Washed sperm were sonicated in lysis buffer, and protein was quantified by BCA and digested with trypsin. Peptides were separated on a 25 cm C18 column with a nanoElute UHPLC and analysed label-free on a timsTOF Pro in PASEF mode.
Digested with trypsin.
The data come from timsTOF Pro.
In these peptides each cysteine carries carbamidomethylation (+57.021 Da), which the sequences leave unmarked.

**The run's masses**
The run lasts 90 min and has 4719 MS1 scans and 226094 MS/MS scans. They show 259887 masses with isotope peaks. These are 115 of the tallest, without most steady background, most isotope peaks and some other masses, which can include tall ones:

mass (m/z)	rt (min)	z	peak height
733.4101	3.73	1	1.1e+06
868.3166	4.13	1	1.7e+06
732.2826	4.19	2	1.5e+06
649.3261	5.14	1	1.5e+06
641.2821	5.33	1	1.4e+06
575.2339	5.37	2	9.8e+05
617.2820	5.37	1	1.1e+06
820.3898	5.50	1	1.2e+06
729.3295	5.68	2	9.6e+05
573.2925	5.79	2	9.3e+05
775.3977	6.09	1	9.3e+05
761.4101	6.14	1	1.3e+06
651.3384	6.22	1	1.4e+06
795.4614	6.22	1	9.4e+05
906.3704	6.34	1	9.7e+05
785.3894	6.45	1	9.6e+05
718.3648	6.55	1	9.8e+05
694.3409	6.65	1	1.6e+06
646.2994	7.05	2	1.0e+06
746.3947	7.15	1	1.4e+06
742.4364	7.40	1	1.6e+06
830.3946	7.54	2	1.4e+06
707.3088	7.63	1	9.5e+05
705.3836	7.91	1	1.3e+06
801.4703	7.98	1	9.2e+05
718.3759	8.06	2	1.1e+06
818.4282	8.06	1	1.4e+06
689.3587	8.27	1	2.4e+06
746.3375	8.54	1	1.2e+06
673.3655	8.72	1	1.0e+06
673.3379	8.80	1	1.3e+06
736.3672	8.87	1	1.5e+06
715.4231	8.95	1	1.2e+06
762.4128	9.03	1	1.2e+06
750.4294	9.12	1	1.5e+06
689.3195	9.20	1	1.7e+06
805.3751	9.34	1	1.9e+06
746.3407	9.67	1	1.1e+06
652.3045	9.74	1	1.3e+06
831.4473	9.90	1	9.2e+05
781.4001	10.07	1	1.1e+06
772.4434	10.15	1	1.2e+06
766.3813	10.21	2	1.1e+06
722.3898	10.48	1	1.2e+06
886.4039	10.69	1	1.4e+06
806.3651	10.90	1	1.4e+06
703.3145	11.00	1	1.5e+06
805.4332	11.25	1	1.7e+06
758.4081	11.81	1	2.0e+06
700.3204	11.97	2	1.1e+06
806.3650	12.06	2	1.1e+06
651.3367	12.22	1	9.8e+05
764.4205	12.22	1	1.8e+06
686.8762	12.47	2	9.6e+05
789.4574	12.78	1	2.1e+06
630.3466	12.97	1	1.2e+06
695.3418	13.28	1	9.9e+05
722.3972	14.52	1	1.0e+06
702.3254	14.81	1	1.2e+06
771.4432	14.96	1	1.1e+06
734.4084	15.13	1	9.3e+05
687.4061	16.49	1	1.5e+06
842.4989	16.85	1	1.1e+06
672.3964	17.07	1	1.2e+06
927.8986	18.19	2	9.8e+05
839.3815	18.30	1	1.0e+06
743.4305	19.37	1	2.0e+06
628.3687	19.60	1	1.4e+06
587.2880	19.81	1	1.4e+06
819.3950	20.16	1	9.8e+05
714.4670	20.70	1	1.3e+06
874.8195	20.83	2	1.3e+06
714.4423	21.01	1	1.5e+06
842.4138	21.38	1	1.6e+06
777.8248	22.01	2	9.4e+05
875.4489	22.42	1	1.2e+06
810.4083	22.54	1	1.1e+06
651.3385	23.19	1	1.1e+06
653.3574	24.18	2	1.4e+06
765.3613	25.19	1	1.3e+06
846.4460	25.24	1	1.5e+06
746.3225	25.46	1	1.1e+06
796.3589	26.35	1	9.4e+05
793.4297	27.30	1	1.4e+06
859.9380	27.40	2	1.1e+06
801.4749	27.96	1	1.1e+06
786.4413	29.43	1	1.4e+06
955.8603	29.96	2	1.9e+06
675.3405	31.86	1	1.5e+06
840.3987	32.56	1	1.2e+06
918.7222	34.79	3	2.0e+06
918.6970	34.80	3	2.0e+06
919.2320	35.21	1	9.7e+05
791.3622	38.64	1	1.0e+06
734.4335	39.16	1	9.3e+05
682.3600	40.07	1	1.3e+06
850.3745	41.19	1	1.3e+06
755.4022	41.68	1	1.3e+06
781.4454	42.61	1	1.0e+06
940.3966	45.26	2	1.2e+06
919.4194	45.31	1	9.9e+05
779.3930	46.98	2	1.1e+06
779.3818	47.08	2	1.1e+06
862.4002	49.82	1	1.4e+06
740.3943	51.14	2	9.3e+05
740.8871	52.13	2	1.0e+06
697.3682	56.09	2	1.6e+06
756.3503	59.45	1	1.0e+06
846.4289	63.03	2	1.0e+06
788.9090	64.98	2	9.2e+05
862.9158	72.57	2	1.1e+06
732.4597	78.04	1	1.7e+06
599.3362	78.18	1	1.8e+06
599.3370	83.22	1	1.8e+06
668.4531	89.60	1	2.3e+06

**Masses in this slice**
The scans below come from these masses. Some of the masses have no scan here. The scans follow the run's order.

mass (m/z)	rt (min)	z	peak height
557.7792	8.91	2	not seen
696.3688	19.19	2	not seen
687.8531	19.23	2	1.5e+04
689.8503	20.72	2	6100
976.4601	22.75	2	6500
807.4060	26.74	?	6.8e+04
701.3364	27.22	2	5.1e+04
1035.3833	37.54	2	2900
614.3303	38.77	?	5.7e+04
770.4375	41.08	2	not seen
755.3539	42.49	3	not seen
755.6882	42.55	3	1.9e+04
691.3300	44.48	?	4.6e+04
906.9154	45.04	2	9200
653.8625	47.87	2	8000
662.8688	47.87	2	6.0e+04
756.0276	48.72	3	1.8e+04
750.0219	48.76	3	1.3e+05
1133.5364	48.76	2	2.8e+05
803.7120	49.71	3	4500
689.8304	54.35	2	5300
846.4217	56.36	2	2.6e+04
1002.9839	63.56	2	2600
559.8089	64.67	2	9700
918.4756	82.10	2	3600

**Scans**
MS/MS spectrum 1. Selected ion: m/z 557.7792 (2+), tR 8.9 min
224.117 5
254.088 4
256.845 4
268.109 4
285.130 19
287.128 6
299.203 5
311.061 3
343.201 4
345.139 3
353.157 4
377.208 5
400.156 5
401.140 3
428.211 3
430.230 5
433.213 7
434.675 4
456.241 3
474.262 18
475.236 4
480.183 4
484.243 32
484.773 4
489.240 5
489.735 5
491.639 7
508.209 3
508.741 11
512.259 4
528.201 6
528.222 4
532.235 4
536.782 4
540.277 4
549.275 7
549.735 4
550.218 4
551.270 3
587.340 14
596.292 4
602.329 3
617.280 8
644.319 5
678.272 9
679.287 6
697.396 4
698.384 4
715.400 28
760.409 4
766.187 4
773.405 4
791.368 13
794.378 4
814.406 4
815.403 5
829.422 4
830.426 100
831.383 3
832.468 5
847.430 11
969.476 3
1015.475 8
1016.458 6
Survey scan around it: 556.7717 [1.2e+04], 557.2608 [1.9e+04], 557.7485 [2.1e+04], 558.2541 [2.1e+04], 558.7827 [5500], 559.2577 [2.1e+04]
Possible sequences: {"FHDQIAVER": "99%"}
Matched peaks:
ion	m/z
y7	830.426
y8 2+	484.243
y6	715.400
b2	285.130
y4	474.262
y5	587.340
y2-NH3	287.128
b3	400.156
y6-NH3	698.384
y8-H2O 2+	475.236
y6-H2O	697.396
b7-NH3	794.378
int DQIA	428.211

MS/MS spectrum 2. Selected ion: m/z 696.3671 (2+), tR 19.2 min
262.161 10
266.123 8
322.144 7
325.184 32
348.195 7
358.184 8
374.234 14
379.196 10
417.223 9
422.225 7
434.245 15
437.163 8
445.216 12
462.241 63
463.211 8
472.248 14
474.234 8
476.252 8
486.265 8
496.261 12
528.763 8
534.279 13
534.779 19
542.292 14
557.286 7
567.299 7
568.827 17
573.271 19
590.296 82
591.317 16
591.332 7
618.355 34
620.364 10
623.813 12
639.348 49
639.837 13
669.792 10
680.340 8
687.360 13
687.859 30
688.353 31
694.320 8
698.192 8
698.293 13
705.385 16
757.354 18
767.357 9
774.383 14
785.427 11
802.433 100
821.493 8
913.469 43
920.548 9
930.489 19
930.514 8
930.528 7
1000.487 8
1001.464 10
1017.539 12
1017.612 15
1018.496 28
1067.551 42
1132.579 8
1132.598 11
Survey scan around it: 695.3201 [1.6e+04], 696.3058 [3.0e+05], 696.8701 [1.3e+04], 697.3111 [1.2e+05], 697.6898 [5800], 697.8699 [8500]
Possible sequences: {"NPLHQPSPFLNK": "99%"}
Matched peaks:
ion	m/z
y7	802.433
b5	590.296
b4	462.241
y11 2+	639.348
y8-NH3	913.469
y9	1067.551
y5	618.355
b3	325.184
y6-NH3	688.353
precursor-NH3 2+	687.859
b9	1018.496
y8	930.489
b5-NH3	573.271
b7-NH3	757.354
y6	705.385
a4	434.245
y3	374.234
int PSPFL	542.292
int PFLN	472.248
b7	774.383
y9 2+	534.279
b6	687.360
b4-NH3	445.216
b9-NH3	1001.464
int HQ	266.123
b9-H2O	1000.487
b10-H2O 2+	557.286

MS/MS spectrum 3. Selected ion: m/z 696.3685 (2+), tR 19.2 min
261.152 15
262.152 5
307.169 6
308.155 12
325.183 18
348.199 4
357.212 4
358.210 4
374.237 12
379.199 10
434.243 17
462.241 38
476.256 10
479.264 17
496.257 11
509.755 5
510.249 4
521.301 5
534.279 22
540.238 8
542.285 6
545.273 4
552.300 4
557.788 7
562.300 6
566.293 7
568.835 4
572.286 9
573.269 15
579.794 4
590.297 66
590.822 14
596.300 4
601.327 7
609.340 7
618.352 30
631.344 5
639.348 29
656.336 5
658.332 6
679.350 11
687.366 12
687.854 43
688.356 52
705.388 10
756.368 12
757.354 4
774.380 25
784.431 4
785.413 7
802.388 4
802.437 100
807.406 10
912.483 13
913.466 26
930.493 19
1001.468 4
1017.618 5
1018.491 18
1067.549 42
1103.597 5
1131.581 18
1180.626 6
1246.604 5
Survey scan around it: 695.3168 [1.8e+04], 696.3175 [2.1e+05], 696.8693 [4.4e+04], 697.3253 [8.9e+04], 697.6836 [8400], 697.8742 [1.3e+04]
The same precursor as scan 2 and at about the same time. Shared peaks include that scan's y3, y5, y6, y7, y8, y9, y9 2+ and y11 2+.
Possible sequences: {"NPLHQPSPFLNK": "99%"}
Matched peaks:
ion	m/z
y7	802.437
b5	590.297
y6-NH3	688.356
precursor-NH3 2+	687.854
y9	1067.549
b4	462.241
y5	618.352
y11 2+	639.348
y8-NH3	913.466
b7	774.380
y9 2+	534.279
y8	930.493
b3	325.183
b10	1131.581
b9	1018.491
a4	434.243
b5-NH3	573.269
y2	261.152
y10 2+	590.822
y8-H2O	912.483
y3	374.237
b3-NH3	308.155
b7-H2O	756.368
precursor-H2O 2+	687.366
int PLHQ	476.256
y6	705.388
b5-H2O	572.286
b10 2+	566.293
b10-NH3 2+	557.788
y7-NH3	785.413
y5-NH3	601.327
b3-H2O	307.169
a5	562.300
y10	1180.626
int PSPFLN	656.336
y4	521.301
b9 2+	509.755
int PLH	348.199
b9-NH3	1001.468
b7-NH3	757.354
y3-NH3	357.212
int PFL	358.210
y7-H2O	784.431

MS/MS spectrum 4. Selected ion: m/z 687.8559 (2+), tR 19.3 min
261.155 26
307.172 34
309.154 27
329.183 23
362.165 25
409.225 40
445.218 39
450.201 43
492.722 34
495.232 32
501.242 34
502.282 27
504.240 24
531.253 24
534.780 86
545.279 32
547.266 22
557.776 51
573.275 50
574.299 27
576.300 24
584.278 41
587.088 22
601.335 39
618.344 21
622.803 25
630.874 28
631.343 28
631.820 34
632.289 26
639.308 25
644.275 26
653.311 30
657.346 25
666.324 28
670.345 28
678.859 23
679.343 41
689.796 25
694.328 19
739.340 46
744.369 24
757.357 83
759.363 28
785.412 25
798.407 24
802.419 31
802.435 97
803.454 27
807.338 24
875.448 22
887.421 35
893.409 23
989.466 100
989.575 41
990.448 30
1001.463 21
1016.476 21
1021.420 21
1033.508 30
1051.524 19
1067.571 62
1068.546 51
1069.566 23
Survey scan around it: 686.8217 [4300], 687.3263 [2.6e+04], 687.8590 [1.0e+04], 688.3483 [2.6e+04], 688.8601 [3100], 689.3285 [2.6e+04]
Against scan 2, the neutral mass is about 17.02 Da lighter. Recurring here: that scan's y7 and y9. Moved by the same mass: scan 2's b4 to 445.218, b5 to 573.275, b7 to 757.357.
Possible sequences: {"N(-nh3)PLHQPSPFLNK": "55%", "anything else": "45%"}
Matched peaks:
ion	m/z
y7	802.435
b7	757.357
y9	1067.571
b5	573.275
b7-H2O	739.340
precursor-NH3 2+	679.343
b4	445.218
y5-NH3	601.335
b9 2+	501.242
a5	545.279
y2	261.155
y7-NH3	785.412
precursor-H2O 2+	678.859

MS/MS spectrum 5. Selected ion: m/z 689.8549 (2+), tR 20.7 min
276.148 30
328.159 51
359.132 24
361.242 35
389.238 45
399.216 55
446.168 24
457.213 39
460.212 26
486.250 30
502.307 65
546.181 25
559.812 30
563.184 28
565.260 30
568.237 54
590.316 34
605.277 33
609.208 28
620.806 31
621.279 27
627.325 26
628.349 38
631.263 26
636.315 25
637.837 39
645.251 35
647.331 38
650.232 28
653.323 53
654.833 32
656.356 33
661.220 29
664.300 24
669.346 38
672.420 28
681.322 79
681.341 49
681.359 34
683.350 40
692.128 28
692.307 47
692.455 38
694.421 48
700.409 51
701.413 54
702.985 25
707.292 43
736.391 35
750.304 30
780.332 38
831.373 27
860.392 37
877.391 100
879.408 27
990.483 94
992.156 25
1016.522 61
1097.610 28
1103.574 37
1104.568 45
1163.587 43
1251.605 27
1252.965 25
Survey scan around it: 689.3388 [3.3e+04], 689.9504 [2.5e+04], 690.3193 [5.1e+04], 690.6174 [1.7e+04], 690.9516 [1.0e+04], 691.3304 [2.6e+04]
Possible sequences: {"KSFNDDAVLIEK": "99%"}
Matched peaks:
ion	m/z
b8	877.391
b9	990.483
y9	1016.522
y3	389.238
b6	707.292
y10	1163.587
b10	1103.574
b8-NH3	860.392
precursor-NH3 2+	681.359
y6	672.420
b4-NH3	460.212

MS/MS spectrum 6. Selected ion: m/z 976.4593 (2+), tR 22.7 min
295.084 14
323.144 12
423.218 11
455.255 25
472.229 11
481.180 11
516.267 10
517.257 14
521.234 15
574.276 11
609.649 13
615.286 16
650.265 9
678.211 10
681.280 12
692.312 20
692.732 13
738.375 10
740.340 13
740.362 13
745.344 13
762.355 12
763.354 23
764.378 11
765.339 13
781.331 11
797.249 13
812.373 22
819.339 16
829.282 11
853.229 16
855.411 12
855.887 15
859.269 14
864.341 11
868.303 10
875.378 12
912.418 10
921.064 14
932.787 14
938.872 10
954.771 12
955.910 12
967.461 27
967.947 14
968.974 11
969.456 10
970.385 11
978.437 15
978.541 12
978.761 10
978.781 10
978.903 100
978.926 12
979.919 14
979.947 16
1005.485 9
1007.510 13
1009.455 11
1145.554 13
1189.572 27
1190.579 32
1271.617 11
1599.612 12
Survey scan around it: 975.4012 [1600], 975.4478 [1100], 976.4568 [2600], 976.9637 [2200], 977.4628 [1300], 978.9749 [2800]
Possible sequences: {"ELSAYQAPSPPAHSGFHR": "80%", "anything else": "20%"}
Matched peaks:
ion	m/z
y11 isotope	1190.579
precursor-H2O 2+	967.461
y11	1189.572
b7	763.354
b16-NH3 2+	812.373
b6	692.312
precursor-NH3 2+	967.947
y6	740.362
b7-H2O	745.344
y16 2+	855.411
y4	516.267
y9	1005.485

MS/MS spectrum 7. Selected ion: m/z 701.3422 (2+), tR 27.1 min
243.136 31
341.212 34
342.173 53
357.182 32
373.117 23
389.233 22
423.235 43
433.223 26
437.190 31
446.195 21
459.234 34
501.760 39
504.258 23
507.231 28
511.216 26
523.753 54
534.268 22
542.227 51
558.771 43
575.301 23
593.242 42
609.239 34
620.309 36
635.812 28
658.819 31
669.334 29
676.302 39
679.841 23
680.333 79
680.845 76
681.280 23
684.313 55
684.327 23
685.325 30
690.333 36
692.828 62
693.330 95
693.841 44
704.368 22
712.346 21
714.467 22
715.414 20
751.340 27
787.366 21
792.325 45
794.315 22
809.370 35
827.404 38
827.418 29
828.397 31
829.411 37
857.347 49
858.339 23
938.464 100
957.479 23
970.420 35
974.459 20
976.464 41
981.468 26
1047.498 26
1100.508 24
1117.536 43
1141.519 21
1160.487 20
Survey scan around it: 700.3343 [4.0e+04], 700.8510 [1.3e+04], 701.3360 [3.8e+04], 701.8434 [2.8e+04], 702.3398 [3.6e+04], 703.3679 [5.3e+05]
Possible sequences: {"NK(carb)AAFHDWELK": "85%", "anything else": "15%"}
Matched peaks:
ion	m/z
precursor-NH3 2+ isotope	693.330
precursor-NH3 2+	692.828
y9 2+	558.771
y6	827.404
y5	690.333
b7-H2O	809.370
b3	357.182
b8 2+	507.231
y10-NH3 2+	635.812
b5	575.301
y3	389.233
b6	712.346
y7	974.459

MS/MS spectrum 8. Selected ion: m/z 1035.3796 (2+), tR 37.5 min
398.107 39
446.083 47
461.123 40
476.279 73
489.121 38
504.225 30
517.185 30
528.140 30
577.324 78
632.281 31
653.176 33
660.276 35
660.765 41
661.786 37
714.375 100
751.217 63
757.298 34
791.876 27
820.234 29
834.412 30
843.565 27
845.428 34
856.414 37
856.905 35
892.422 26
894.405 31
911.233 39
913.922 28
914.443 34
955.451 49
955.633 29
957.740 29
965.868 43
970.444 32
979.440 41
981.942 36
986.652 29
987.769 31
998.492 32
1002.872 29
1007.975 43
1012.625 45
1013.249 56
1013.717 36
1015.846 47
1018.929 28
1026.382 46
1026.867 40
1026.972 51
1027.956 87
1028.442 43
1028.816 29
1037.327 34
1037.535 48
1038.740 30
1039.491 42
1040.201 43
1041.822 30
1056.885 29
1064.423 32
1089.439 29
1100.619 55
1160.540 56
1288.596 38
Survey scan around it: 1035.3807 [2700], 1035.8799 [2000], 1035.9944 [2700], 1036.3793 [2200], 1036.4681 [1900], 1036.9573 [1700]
Possible sequences: {"CAN(-nh3)CFDCPGCMHTLSTR": "40%", "anything else": "60%"}
Matched peaks:
ion	m/z
y6	714.375
y5	577.324
y4	476.279
b6	751.217
precursor-H2O 2+	1026.382
a4	461.123
precursor-NH3 2+	1026.867
b7	911.233
b4	489.121
y11 2+	660.276
y7	845.428

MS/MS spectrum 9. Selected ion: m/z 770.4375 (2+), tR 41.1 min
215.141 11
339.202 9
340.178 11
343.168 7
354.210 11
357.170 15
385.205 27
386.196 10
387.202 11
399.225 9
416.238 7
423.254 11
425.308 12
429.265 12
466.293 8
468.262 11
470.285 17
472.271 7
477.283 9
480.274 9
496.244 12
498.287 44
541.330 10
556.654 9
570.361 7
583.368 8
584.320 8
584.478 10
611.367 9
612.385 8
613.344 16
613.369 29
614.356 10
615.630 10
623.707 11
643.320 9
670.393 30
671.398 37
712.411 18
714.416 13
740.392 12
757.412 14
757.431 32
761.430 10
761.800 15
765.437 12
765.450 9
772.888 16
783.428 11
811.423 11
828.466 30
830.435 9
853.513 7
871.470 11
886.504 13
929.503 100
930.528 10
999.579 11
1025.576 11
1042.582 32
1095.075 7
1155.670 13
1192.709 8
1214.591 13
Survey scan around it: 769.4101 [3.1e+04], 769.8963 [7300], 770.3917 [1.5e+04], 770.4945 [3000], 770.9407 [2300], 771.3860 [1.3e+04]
Possible sequences: {"ADVVLLTASGPAVK(carb)R": "90%"}
Matched peaks:
ion	m/z
y9	929.503
b5	498.287
y10	1042.582
y7	757.431
y6	670.393
y8	828.466
y5	613.369
b4	385.205
b7	712.411
y11	1155.670
int VVLL	425.308
y7-NH3	740.392
y10-NH3	1025.576
y8-NH3	811.423
precursor-H2O 2+	761.430
b6	611.367
b8-H2O	765.450
b5-H2O	480.274

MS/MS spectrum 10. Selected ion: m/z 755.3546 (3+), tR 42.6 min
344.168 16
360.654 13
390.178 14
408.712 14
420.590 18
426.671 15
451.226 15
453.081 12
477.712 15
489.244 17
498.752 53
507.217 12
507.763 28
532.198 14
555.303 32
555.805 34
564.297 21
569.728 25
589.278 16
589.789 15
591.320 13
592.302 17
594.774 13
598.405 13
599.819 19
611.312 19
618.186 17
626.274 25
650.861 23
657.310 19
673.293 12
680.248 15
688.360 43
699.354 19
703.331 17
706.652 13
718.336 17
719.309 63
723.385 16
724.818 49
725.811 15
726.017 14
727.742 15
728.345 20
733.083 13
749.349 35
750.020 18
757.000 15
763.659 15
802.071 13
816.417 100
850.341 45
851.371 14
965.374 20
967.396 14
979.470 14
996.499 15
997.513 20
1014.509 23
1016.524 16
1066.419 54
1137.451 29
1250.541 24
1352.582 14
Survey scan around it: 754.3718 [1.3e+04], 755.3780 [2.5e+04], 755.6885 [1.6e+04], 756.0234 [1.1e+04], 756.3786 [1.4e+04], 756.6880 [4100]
Possible sequences: {"IPSAVGYQPTLATDMGT(-h2o)M(ox)QER": "25%", "IPSAVGYQPTLATDMGTM(ox)QE(-h2o)R": "15%", "anything else": "60%"}
The peaks do not settle the modification site.
Matched peaks (best match):
ion	m/z
b8	816.417
y6	719.309
y9	1066.419
y13 2+	724.818
y7	850.341
b7	688.360
precursor-H2O 3+	749.349
y10	1137.451
y11	1250.541
b10	1014.509
y8	965.374
b10-H2O	996.499

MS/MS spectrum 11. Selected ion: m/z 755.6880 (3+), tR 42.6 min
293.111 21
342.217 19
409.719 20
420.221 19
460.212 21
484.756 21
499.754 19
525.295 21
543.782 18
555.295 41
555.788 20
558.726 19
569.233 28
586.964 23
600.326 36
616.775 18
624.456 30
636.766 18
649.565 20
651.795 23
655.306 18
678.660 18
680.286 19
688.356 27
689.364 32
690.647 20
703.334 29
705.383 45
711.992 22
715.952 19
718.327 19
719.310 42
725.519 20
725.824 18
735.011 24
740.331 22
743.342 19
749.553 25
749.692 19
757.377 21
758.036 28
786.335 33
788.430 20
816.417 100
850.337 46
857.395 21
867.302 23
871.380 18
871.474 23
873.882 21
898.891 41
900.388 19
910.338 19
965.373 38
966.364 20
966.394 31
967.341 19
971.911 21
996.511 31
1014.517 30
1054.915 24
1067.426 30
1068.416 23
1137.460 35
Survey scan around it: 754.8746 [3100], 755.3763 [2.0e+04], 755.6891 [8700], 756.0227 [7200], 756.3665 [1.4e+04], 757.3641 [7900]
Possible sequences: none found

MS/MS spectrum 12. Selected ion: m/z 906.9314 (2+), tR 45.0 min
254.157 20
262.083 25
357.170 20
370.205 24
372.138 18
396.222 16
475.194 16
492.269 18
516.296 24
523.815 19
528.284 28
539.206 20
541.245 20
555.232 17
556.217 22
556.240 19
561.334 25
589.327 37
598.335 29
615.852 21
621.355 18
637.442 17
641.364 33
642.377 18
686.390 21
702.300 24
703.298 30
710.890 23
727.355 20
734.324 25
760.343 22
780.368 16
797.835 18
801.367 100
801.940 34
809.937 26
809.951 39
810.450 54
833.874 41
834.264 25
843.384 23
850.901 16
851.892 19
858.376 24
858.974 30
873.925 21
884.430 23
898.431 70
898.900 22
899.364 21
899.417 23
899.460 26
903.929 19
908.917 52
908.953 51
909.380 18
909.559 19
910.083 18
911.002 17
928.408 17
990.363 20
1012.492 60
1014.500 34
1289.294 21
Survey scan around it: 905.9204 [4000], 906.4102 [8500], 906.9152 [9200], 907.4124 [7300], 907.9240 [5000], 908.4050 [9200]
Possible sequences: {"ISCGHFVGPGCLPHFK": "99%"}
Matched peaks:
ion	m/z
b7	801.367
precursor-NH3 2+	898.431
y9	1012.492
b15 2+	833.874
y5	641.364
y4	528.284
b6	702.300
b8	858.376
b14 2+	760.343
b5	555.232

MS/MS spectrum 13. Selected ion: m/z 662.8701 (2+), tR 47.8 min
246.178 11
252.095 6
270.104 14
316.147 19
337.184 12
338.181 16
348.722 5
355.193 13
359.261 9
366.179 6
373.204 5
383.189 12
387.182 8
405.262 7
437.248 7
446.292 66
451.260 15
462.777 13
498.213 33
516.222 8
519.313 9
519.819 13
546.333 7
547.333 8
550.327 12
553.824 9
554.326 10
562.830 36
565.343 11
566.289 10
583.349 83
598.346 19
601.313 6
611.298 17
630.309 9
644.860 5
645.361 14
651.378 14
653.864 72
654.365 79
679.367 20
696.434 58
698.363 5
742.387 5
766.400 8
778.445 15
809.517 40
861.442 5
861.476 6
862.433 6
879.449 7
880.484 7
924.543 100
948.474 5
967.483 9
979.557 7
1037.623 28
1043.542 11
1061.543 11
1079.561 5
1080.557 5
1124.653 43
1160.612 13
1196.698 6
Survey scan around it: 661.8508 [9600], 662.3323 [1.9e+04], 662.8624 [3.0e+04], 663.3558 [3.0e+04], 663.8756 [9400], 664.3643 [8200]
Possible sequences: {"EASIDILHSIVK": "99%"}
Matched peaks:
ion	m/z
y8	924.543
y5	583.349
precursor-NH3 2+	654.365
precursor-H2O 2+	653.864
y4	446.292
y6	696.434
y10	1124.653
y7	809.517
y10 2+	562.830
b5-H2O	498.213
y9	1037.623
int SID	316.147
y11 2+	598.346
b6-H2O	611.298
int LHS	338.181
int ILHS	451.260
b3-H2O	270.104
y8 2+	462.777
b11-H2O	1160.612
b4-H2O	383.189
y5-H2O	565.343
b10-H2O	1061.543
y2	246.178
y10-NH3 2+	554.326
y9 2+	519.313
y10-H2O 2+	553.824
y3	359.261
b5	516.222
int ASID	387.182
y7 2+	405.262
int HSIV	437.248
b8	879.449
b9-H2O	948.474
b8-H2O	861.442
b7	742.387
y6 2+	348.722
b10 isotope	1080.557
b10	1079.561

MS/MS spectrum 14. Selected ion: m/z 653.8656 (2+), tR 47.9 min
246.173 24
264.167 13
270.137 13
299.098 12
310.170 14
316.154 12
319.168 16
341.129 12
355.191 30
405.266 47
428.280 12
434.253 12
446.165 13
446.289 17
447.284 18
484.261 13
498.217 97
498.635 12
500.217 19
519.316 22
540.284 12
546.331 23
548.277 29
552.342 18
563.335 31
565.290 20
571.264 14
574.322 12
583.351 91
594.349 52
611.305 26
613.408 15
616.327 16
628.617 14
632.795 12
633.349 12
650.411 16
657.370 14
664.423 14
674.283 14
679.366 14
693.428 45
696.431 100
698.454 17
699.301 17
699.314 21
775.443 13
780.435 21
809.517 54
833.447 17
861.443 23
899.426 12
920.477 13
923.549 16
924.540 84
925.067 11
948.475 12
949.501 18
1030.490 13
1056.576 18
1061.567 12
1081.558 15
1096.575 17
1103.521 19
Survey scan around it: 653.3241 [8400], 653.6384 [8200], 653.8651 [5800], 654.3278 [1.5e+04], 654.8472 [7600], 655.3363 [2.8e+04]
Compared with scan 13, the neutral mass is about 18.01 Da lighter. Shared peaks include that scan's y4, y5, y6, y7, y7 2+, y8 and y9 2+. Shifted by that mass: scan 13's b5 to 498.217, b8 to 861.443, b10 to 1061.567.
Possible sequences: {"(pyro)-EASIDILHSIVK": "65%", "anything else": "35%"}
Matched peaks:
ion	m/z
y6	696.431
b5	498.217
y5	583.351
y8	924.540
y7	809.517
y7 2+	405.266
b6	611.305
b8	861.443
y9 2+	519.316
a8	833.447
y4	446.289
a9	920.477
b9	948.475
b10	1061.567
y4-H2O	428.280

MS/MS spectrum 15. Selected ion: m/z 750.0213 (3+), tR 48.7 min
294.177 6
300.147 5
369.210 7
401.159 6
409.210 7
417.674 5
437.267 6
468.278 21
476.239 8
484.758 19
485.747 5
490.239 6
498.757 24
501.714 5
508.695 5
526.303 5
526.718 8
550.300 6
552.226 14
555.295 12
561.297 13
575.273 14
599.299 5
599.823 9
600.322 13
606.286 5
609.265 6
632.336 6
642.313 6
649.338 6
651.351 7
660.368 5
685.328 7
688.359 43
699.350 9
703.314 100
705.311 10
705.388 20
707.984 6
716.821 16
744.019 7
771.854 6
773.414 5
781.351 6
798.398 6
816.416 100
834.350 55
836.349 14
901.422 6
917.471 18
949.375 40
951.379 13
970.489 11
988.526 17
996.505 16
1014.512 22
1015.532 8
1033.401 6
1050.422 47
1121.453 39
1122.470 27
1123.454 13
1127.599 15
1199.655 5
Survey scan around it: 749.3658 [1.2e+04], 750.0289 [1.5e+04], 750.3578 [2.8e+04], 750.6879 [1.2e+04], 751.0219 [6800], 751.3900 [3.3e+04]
Possible sequences: {"IPSAVGYQPTLATDMGT(-h2o)MQER": "55%", "IPSAVGYQPTLATDMGTMQE(-h2o)R": "30%", "anything else": "15%"}
The peaks do not settle the modification site.
Matched peaks (best match):
ion	m/z
b8	816.416
y6	703.314
y7	834.350
y9	1050.422
b7	688.359
y8	949.375
y10	1121.453
b10	1014.512
b5	468.278
y13 2+	716.821
b10-H2O	996.505
b11	1127.599
int PSAVGY	575.273
y10-H2O 2+	552.226
precursor-H2O 3+	744.019
b4	369.210
y14-H2O 2+	771.854
y11-NH3 2+	609.265
b8-H2O	798.398
y9-NH3	1033.401
int PTLATD	599.299
a7	660.368
y7 2+	417.674

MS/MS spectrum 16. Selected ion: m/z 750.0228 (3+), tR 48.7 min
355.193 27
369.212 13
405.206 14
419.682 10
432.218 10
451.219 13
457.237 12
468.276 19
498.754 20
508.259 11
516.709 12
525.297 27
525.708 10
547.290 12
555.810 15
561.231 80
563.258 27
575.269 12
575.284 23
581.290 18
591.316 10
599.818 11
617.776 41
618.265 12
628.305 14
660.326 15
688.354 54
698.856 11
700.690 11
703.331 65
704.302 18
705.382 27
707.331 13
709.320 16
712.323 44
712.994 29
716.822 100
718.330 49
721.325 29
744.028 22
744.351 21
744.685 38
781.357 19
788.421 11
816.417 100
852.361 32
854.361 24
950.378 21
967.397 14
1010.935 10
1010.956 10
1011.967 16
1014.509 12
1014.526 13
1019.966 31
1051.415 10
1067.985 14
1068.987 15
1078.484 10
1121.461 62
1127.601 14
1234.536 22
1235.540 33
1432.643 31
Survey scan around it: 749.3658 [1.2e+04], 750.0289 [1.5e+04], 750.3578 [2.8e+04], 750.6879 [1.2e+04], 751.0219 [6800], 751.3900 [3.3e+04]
Possible sequences: {"IPSAVGYQPTLAT(-h2o)DMGTMQER": "85%", "anything else": "15%"}
Matched peaks:
ion	m/z
b8	816.417
y13 2+	716.822
y10 2+	561.231
y10	1121.461
b7	688.354
y20 3+	712.323
y11 2+	617.776
precursor-NH3 3+ isotope	744.685
y11 isotope	1235.540
y7	852.361
y13	1432.643
y6	721.325
int PSAV	355.193
y4	563.258
b6	525.297
y11	1234.536
precursor-H2O 3+	744.028
precursor-NH3 3+	744.351
y8-NH3	950.378
b5	468.276
y6-NH3	704.302
int PTLAT(-h2o)D	581.290
y20 2+	1067.985
b11	1127.601
y8	967.397
b10	1014.526
b4	369.212
y9-H2O 2+	516.709
a8	788.421
y3	432.218
y9 2+	525.708
y19-NH3 2+	1010.956

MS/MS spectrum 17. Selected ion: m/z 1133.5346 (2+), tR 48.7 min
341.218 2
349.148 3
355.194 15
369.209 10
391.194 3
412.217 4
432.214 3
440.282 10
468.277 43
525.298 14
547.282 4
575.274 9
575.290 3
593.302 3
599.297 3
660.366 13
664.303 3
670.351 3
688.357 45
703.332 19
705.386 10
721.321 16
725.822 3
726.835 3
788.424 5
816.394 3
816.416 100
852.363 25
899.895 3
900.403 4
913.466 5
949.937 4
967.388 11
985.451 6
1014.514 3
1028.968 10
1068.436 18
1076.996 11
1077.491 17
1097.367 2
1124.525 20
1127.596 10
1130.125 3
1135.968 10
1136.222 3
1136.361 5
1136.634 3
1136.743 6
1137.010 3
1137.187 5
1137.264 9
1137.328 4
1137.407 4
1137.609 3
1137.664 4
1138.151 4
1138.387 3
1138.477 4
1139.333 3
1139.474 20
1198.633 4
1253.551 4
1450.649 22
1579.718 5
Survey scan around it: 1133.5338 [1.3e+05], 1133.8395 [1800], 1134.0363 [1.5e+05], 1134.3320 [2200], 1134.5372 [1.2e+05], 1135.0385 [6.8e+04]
Against scan 16, the neutral mass is about 18.01 Da heavier. Shared peaks include that scan's b7, b8, b10, b11, y3, y6, y7 and y8. Moved by the same mass, divided by the ion's charge: scan 16's y10 to 1139.474, y13 to 1450.649, y13 2+ to 725.822, y20 2+ to 1076.996.
Possible sequences: {"IPSAVGYQPTLATDMGTMQER": "99%"}
Matched peaks:
ion	m/z
b8	816.416
b7	688.357
b5	468.277
y7	852.363
y13	1450.649
y10	1139.474
precursor-H2O 2+	1124.525
y9	1068.436
y20 2+ isotope	1077.491
y6	721.321
int PSAV	355.194
b6	525.298
a7	660.366
y20 2+	1076.996
y8	967.388
b11	1127.596
b4	369.209
a5	440.282
int PSAVGY	575.274
b9	913.466
a8	788.424
b12	1198.633
y16 2+ isotope	900.403
int PSAVG	412.217
int AVGY	391.194
y5	664.303
b10	1014.514
y3	432.214
y13 2+	725.822
b7-H2O	670.351
int PTLATD	599.297
int GYQ	349.148
y16 2+	899.895

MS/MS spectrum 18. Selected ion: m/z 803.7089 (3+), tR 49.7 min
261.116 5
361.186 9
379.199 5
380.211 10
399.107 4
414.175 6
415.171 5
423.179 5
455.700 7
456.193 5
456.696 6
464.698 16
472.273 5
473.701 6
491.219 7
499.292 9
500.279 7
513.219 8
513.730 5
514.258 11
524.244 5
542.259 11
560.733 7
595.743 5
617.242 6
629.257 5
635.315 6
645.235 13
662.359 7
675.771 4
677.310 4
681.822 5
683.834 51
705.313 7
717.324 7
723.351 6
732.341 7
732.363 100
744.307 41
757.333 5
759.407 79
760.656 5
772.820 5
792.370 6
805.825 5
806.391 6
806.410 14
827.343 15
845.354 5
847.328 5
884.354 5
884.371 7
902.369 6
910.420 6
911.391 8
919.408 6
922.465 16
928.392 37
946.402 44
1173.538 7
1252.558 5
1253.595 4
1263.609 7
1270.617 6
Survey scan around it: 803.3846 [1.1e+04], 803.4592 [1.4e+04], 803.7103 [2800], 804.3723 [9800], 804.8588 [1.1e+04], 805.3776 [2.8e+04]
Possible sequences: {"PGMQCAVTTPPPSYYPYPNLR": "99%"}
Matched peaks:
ion	m/z
y12 2+	732.363
y6	759.407
y11 2+	683.834
b9	946.402
b7	744.307
b9-H2O	928.392
y7	922.465
b8-H2O	827.343
b6	645.235
y6 2+	380.211
y4	499.292
int PPPSYY	705.313
y5	662.359
y12-H2O 2+	723.351
a6	617.242
y10 2+	635.315
b4	414.175
b8	845.354

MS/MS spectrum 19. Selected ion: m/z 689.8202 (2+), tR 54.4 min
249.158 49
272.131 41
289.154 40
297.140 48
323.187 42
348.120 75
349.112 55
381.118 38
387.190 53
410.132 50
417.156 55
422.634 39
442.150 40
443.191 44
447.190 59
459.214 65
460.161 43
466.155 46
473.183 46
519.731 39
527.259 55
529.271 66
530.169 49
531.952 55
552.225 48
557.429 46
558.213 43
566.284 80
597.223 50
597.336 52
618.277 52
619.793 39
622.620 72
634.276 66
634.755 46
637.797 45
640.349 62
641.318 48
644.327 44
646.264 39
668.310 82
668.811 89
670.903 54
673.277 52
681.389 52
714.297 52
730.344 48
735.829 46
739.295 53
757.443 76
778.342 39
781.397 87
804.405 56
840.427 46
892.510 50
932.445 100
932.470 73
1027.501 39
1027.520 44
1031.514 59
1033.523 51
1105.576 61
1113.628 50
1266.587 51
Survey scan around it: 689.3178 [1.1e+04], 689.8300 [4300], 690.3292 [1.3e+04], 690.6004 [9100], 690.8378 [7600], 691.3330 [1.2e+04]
Possible sequences: unidentified

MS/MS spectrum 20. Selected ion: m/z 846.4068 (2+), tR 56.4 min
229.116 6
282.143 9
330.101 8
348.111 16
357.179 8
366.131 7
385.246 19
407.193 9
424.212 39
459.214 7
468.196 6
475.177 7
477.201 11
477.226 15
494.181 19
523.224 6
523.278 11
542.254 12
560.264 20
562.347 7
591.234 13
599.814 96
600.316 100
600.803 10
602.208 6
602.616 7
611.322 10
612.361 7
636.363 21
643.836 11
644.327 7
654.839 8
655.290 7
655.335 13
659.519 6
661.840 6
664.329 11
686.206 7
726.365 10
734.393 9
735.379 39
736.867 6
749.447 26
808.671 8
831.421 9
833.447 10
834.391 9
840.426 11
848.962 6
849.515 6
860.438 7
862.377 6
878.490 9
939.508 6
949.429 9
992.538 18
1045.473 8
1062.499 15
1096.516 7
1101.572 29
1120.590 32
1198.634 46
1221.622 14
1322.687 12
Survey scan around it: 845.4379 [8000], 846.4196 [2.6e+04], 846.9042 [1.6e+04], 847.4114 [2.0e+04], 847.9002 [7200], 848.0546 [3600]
Possible sequences: {"DSYQPPGNVYWPLR": "90%"}
Matched peaks:
ion	m/z
y10 2+ isotope	600.316
y10 2+	599.814
y10	1198.634
y9	1101.572
y3	385.246
b4	494.181
b3-H2O	348.111
b5	591.234
y11-NH3 2+	655.335
y6	833.447
y5	734.393
b3	366.131
y12-NH3 2+	736.867

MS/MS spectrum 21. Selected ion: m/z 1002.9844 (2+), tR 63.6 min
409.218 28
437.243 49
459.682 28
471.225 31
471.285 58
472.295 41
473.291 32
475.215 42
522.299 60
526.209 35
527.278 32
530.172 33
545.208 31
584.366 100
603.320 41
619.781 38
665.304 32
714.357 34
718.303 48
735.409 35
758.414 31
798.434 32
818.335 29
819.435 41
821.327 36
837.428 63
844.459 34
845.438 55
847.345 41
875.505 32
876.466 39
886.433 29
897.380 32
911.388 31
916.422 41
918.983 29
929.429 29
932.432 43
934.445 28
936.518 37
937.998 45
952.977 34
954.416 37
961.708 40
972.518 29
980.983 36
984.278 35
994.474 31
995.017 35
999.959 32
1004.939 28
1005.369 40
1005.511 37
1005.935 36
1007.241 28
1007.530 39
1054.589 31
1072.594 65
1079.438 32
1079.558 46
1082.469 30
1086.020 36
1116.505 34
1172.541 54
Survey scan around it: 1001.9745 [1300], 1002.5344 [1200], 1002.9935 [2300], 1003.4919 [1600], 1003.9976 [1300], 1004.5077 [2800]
Possible sequences: {"CGSPAAGLNVGNATNVIFSR": "60%", "anything else": "40%"}
Matched peaks:
ion	m/z
y4	522.299
y7-NH3	819.435
b6-H2O	526.209
y6	735.409
y15-NH3 2+	758.414
precursor-NH3 2+	994.474
y3	409.218

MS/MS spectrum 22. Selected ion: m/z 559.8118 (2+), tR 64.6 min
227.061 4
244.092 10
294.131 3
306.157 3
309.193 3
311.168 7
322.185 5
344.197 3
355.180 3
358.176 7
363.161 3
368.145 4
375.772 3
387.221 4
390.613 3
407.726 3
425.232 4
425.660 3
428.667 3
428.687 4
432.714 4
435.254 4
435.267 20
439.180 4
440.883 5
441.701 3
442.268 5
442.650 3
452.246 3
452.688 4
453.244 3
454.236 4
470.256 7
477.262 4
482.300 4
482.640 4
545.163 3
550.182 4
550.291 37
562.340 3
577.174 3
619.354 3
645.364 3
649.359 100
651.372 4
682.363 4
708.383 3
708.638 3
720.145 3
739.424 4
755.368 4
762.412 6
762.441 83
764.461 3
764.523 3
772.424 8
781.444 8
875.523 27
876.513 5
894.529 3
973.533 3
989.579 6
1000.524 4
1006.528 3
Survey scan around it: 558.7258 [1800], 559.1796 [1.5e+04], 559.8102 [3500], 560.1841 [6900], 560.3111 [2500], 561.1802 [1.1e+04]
Possible sequences: {"ENIIVDIFR": "99%"}
Matched peaks:
ion	m/z
y5	649.359
y6	762.441
y4	550.291
y7	875.523
y3	435.267
b2	244.092
b4	470.256
y8	989.579
y2	322.185
b2-NH3	227.061
b4-H2O	452.246

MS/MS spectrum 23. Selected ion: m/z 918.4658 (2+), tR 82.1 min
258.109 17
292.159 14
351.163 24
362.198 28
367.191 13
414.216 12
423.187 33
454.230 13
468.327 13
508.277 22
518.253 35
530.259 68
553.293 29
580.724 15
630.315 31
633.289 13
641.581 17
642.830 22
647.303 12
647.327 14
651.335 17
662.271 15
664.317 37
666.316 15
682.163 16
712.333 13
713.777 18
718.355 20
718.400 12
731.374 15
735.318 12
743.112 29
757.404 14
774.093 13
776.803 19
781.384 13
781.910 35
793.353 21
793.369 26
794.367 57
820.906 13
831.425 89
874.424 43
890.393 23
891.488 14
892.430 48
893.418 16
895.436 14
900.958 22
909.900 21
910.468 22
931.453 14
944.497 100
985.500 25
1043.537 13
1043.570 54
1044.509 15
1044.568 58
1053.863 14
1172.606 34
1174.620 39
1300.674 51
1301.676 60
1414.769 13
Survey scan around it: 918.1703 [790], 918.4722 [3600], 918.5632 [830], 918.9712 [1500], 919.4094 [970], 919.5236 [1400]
Possible sequences: {"SSTFLQEVITTVYGYK": "99%"}
Matched peaks:
ion	m/z
y8	944.497
y7	831.425
y4	530.259
y11 isotope	1301.676
y9 isotope	1044.568
y9	1043.570
y11	1300.674
b8	892.430
b8-H2O	874.424
b6	664.317
b5-H2O	518.253
y10	1172.606
b4	423.187
b7	793.369
b3-H2O	258.109
y3	367.191
b6-NH3	647.303

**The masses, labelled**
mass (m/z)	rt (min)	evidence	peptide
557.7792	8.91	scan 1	FHDQIAVER
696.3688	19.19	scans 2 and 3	NPLHQPSPFLNK
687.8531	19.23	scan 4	N(-nh3)PLHQPSPFLNK (uncertain)
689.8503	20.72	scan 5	KSFNDDAVLIEK
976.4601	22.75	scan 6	ELSAYQAPSPPAHSGFHR (uncertain)
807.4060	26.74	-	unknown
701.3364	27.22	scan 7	NK(carb)AAFHDWELK
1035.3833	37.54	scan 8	CAN(-nh3)CFDCPGCMHTLSTR (only a guess)
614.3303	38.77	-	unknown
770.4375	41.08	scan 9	ADVVLLTASGPAVK(carb)R
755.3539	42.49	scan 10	IPSAVGYQPTLATDMGT(-h2o)M(ox)QER (only a guess)
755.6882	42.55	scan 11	unknown
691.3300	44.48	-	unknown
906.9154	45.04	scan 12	ISCGHFVGPGCLPHFK
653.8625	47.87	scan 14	(pyro)-EASIDILHSIVK (uncertain)
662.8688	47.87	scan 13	EASIDILHSIVK
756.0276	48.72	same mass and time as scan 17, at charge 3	IPSAVGYQPTLATDMGTMQER
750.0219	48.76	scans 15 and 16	IPSAVGYQPTLAT(-h2o)DMGTMQER
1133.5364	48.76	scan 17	IPSAVGYQPTLATDMGTMQER
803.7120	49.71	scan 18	PGMQCAVTTPPPSYYPYPNLR
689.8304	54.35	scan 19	unknown
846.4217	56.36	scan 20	DSYQPPGNVYWPLR
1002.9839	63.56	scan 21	CGSPAAGLNVGNATNVIFSR (uncertain)
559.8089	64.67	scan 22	ENIIVDIFR
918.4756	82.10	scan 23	SSTFLQEVITTVYGYK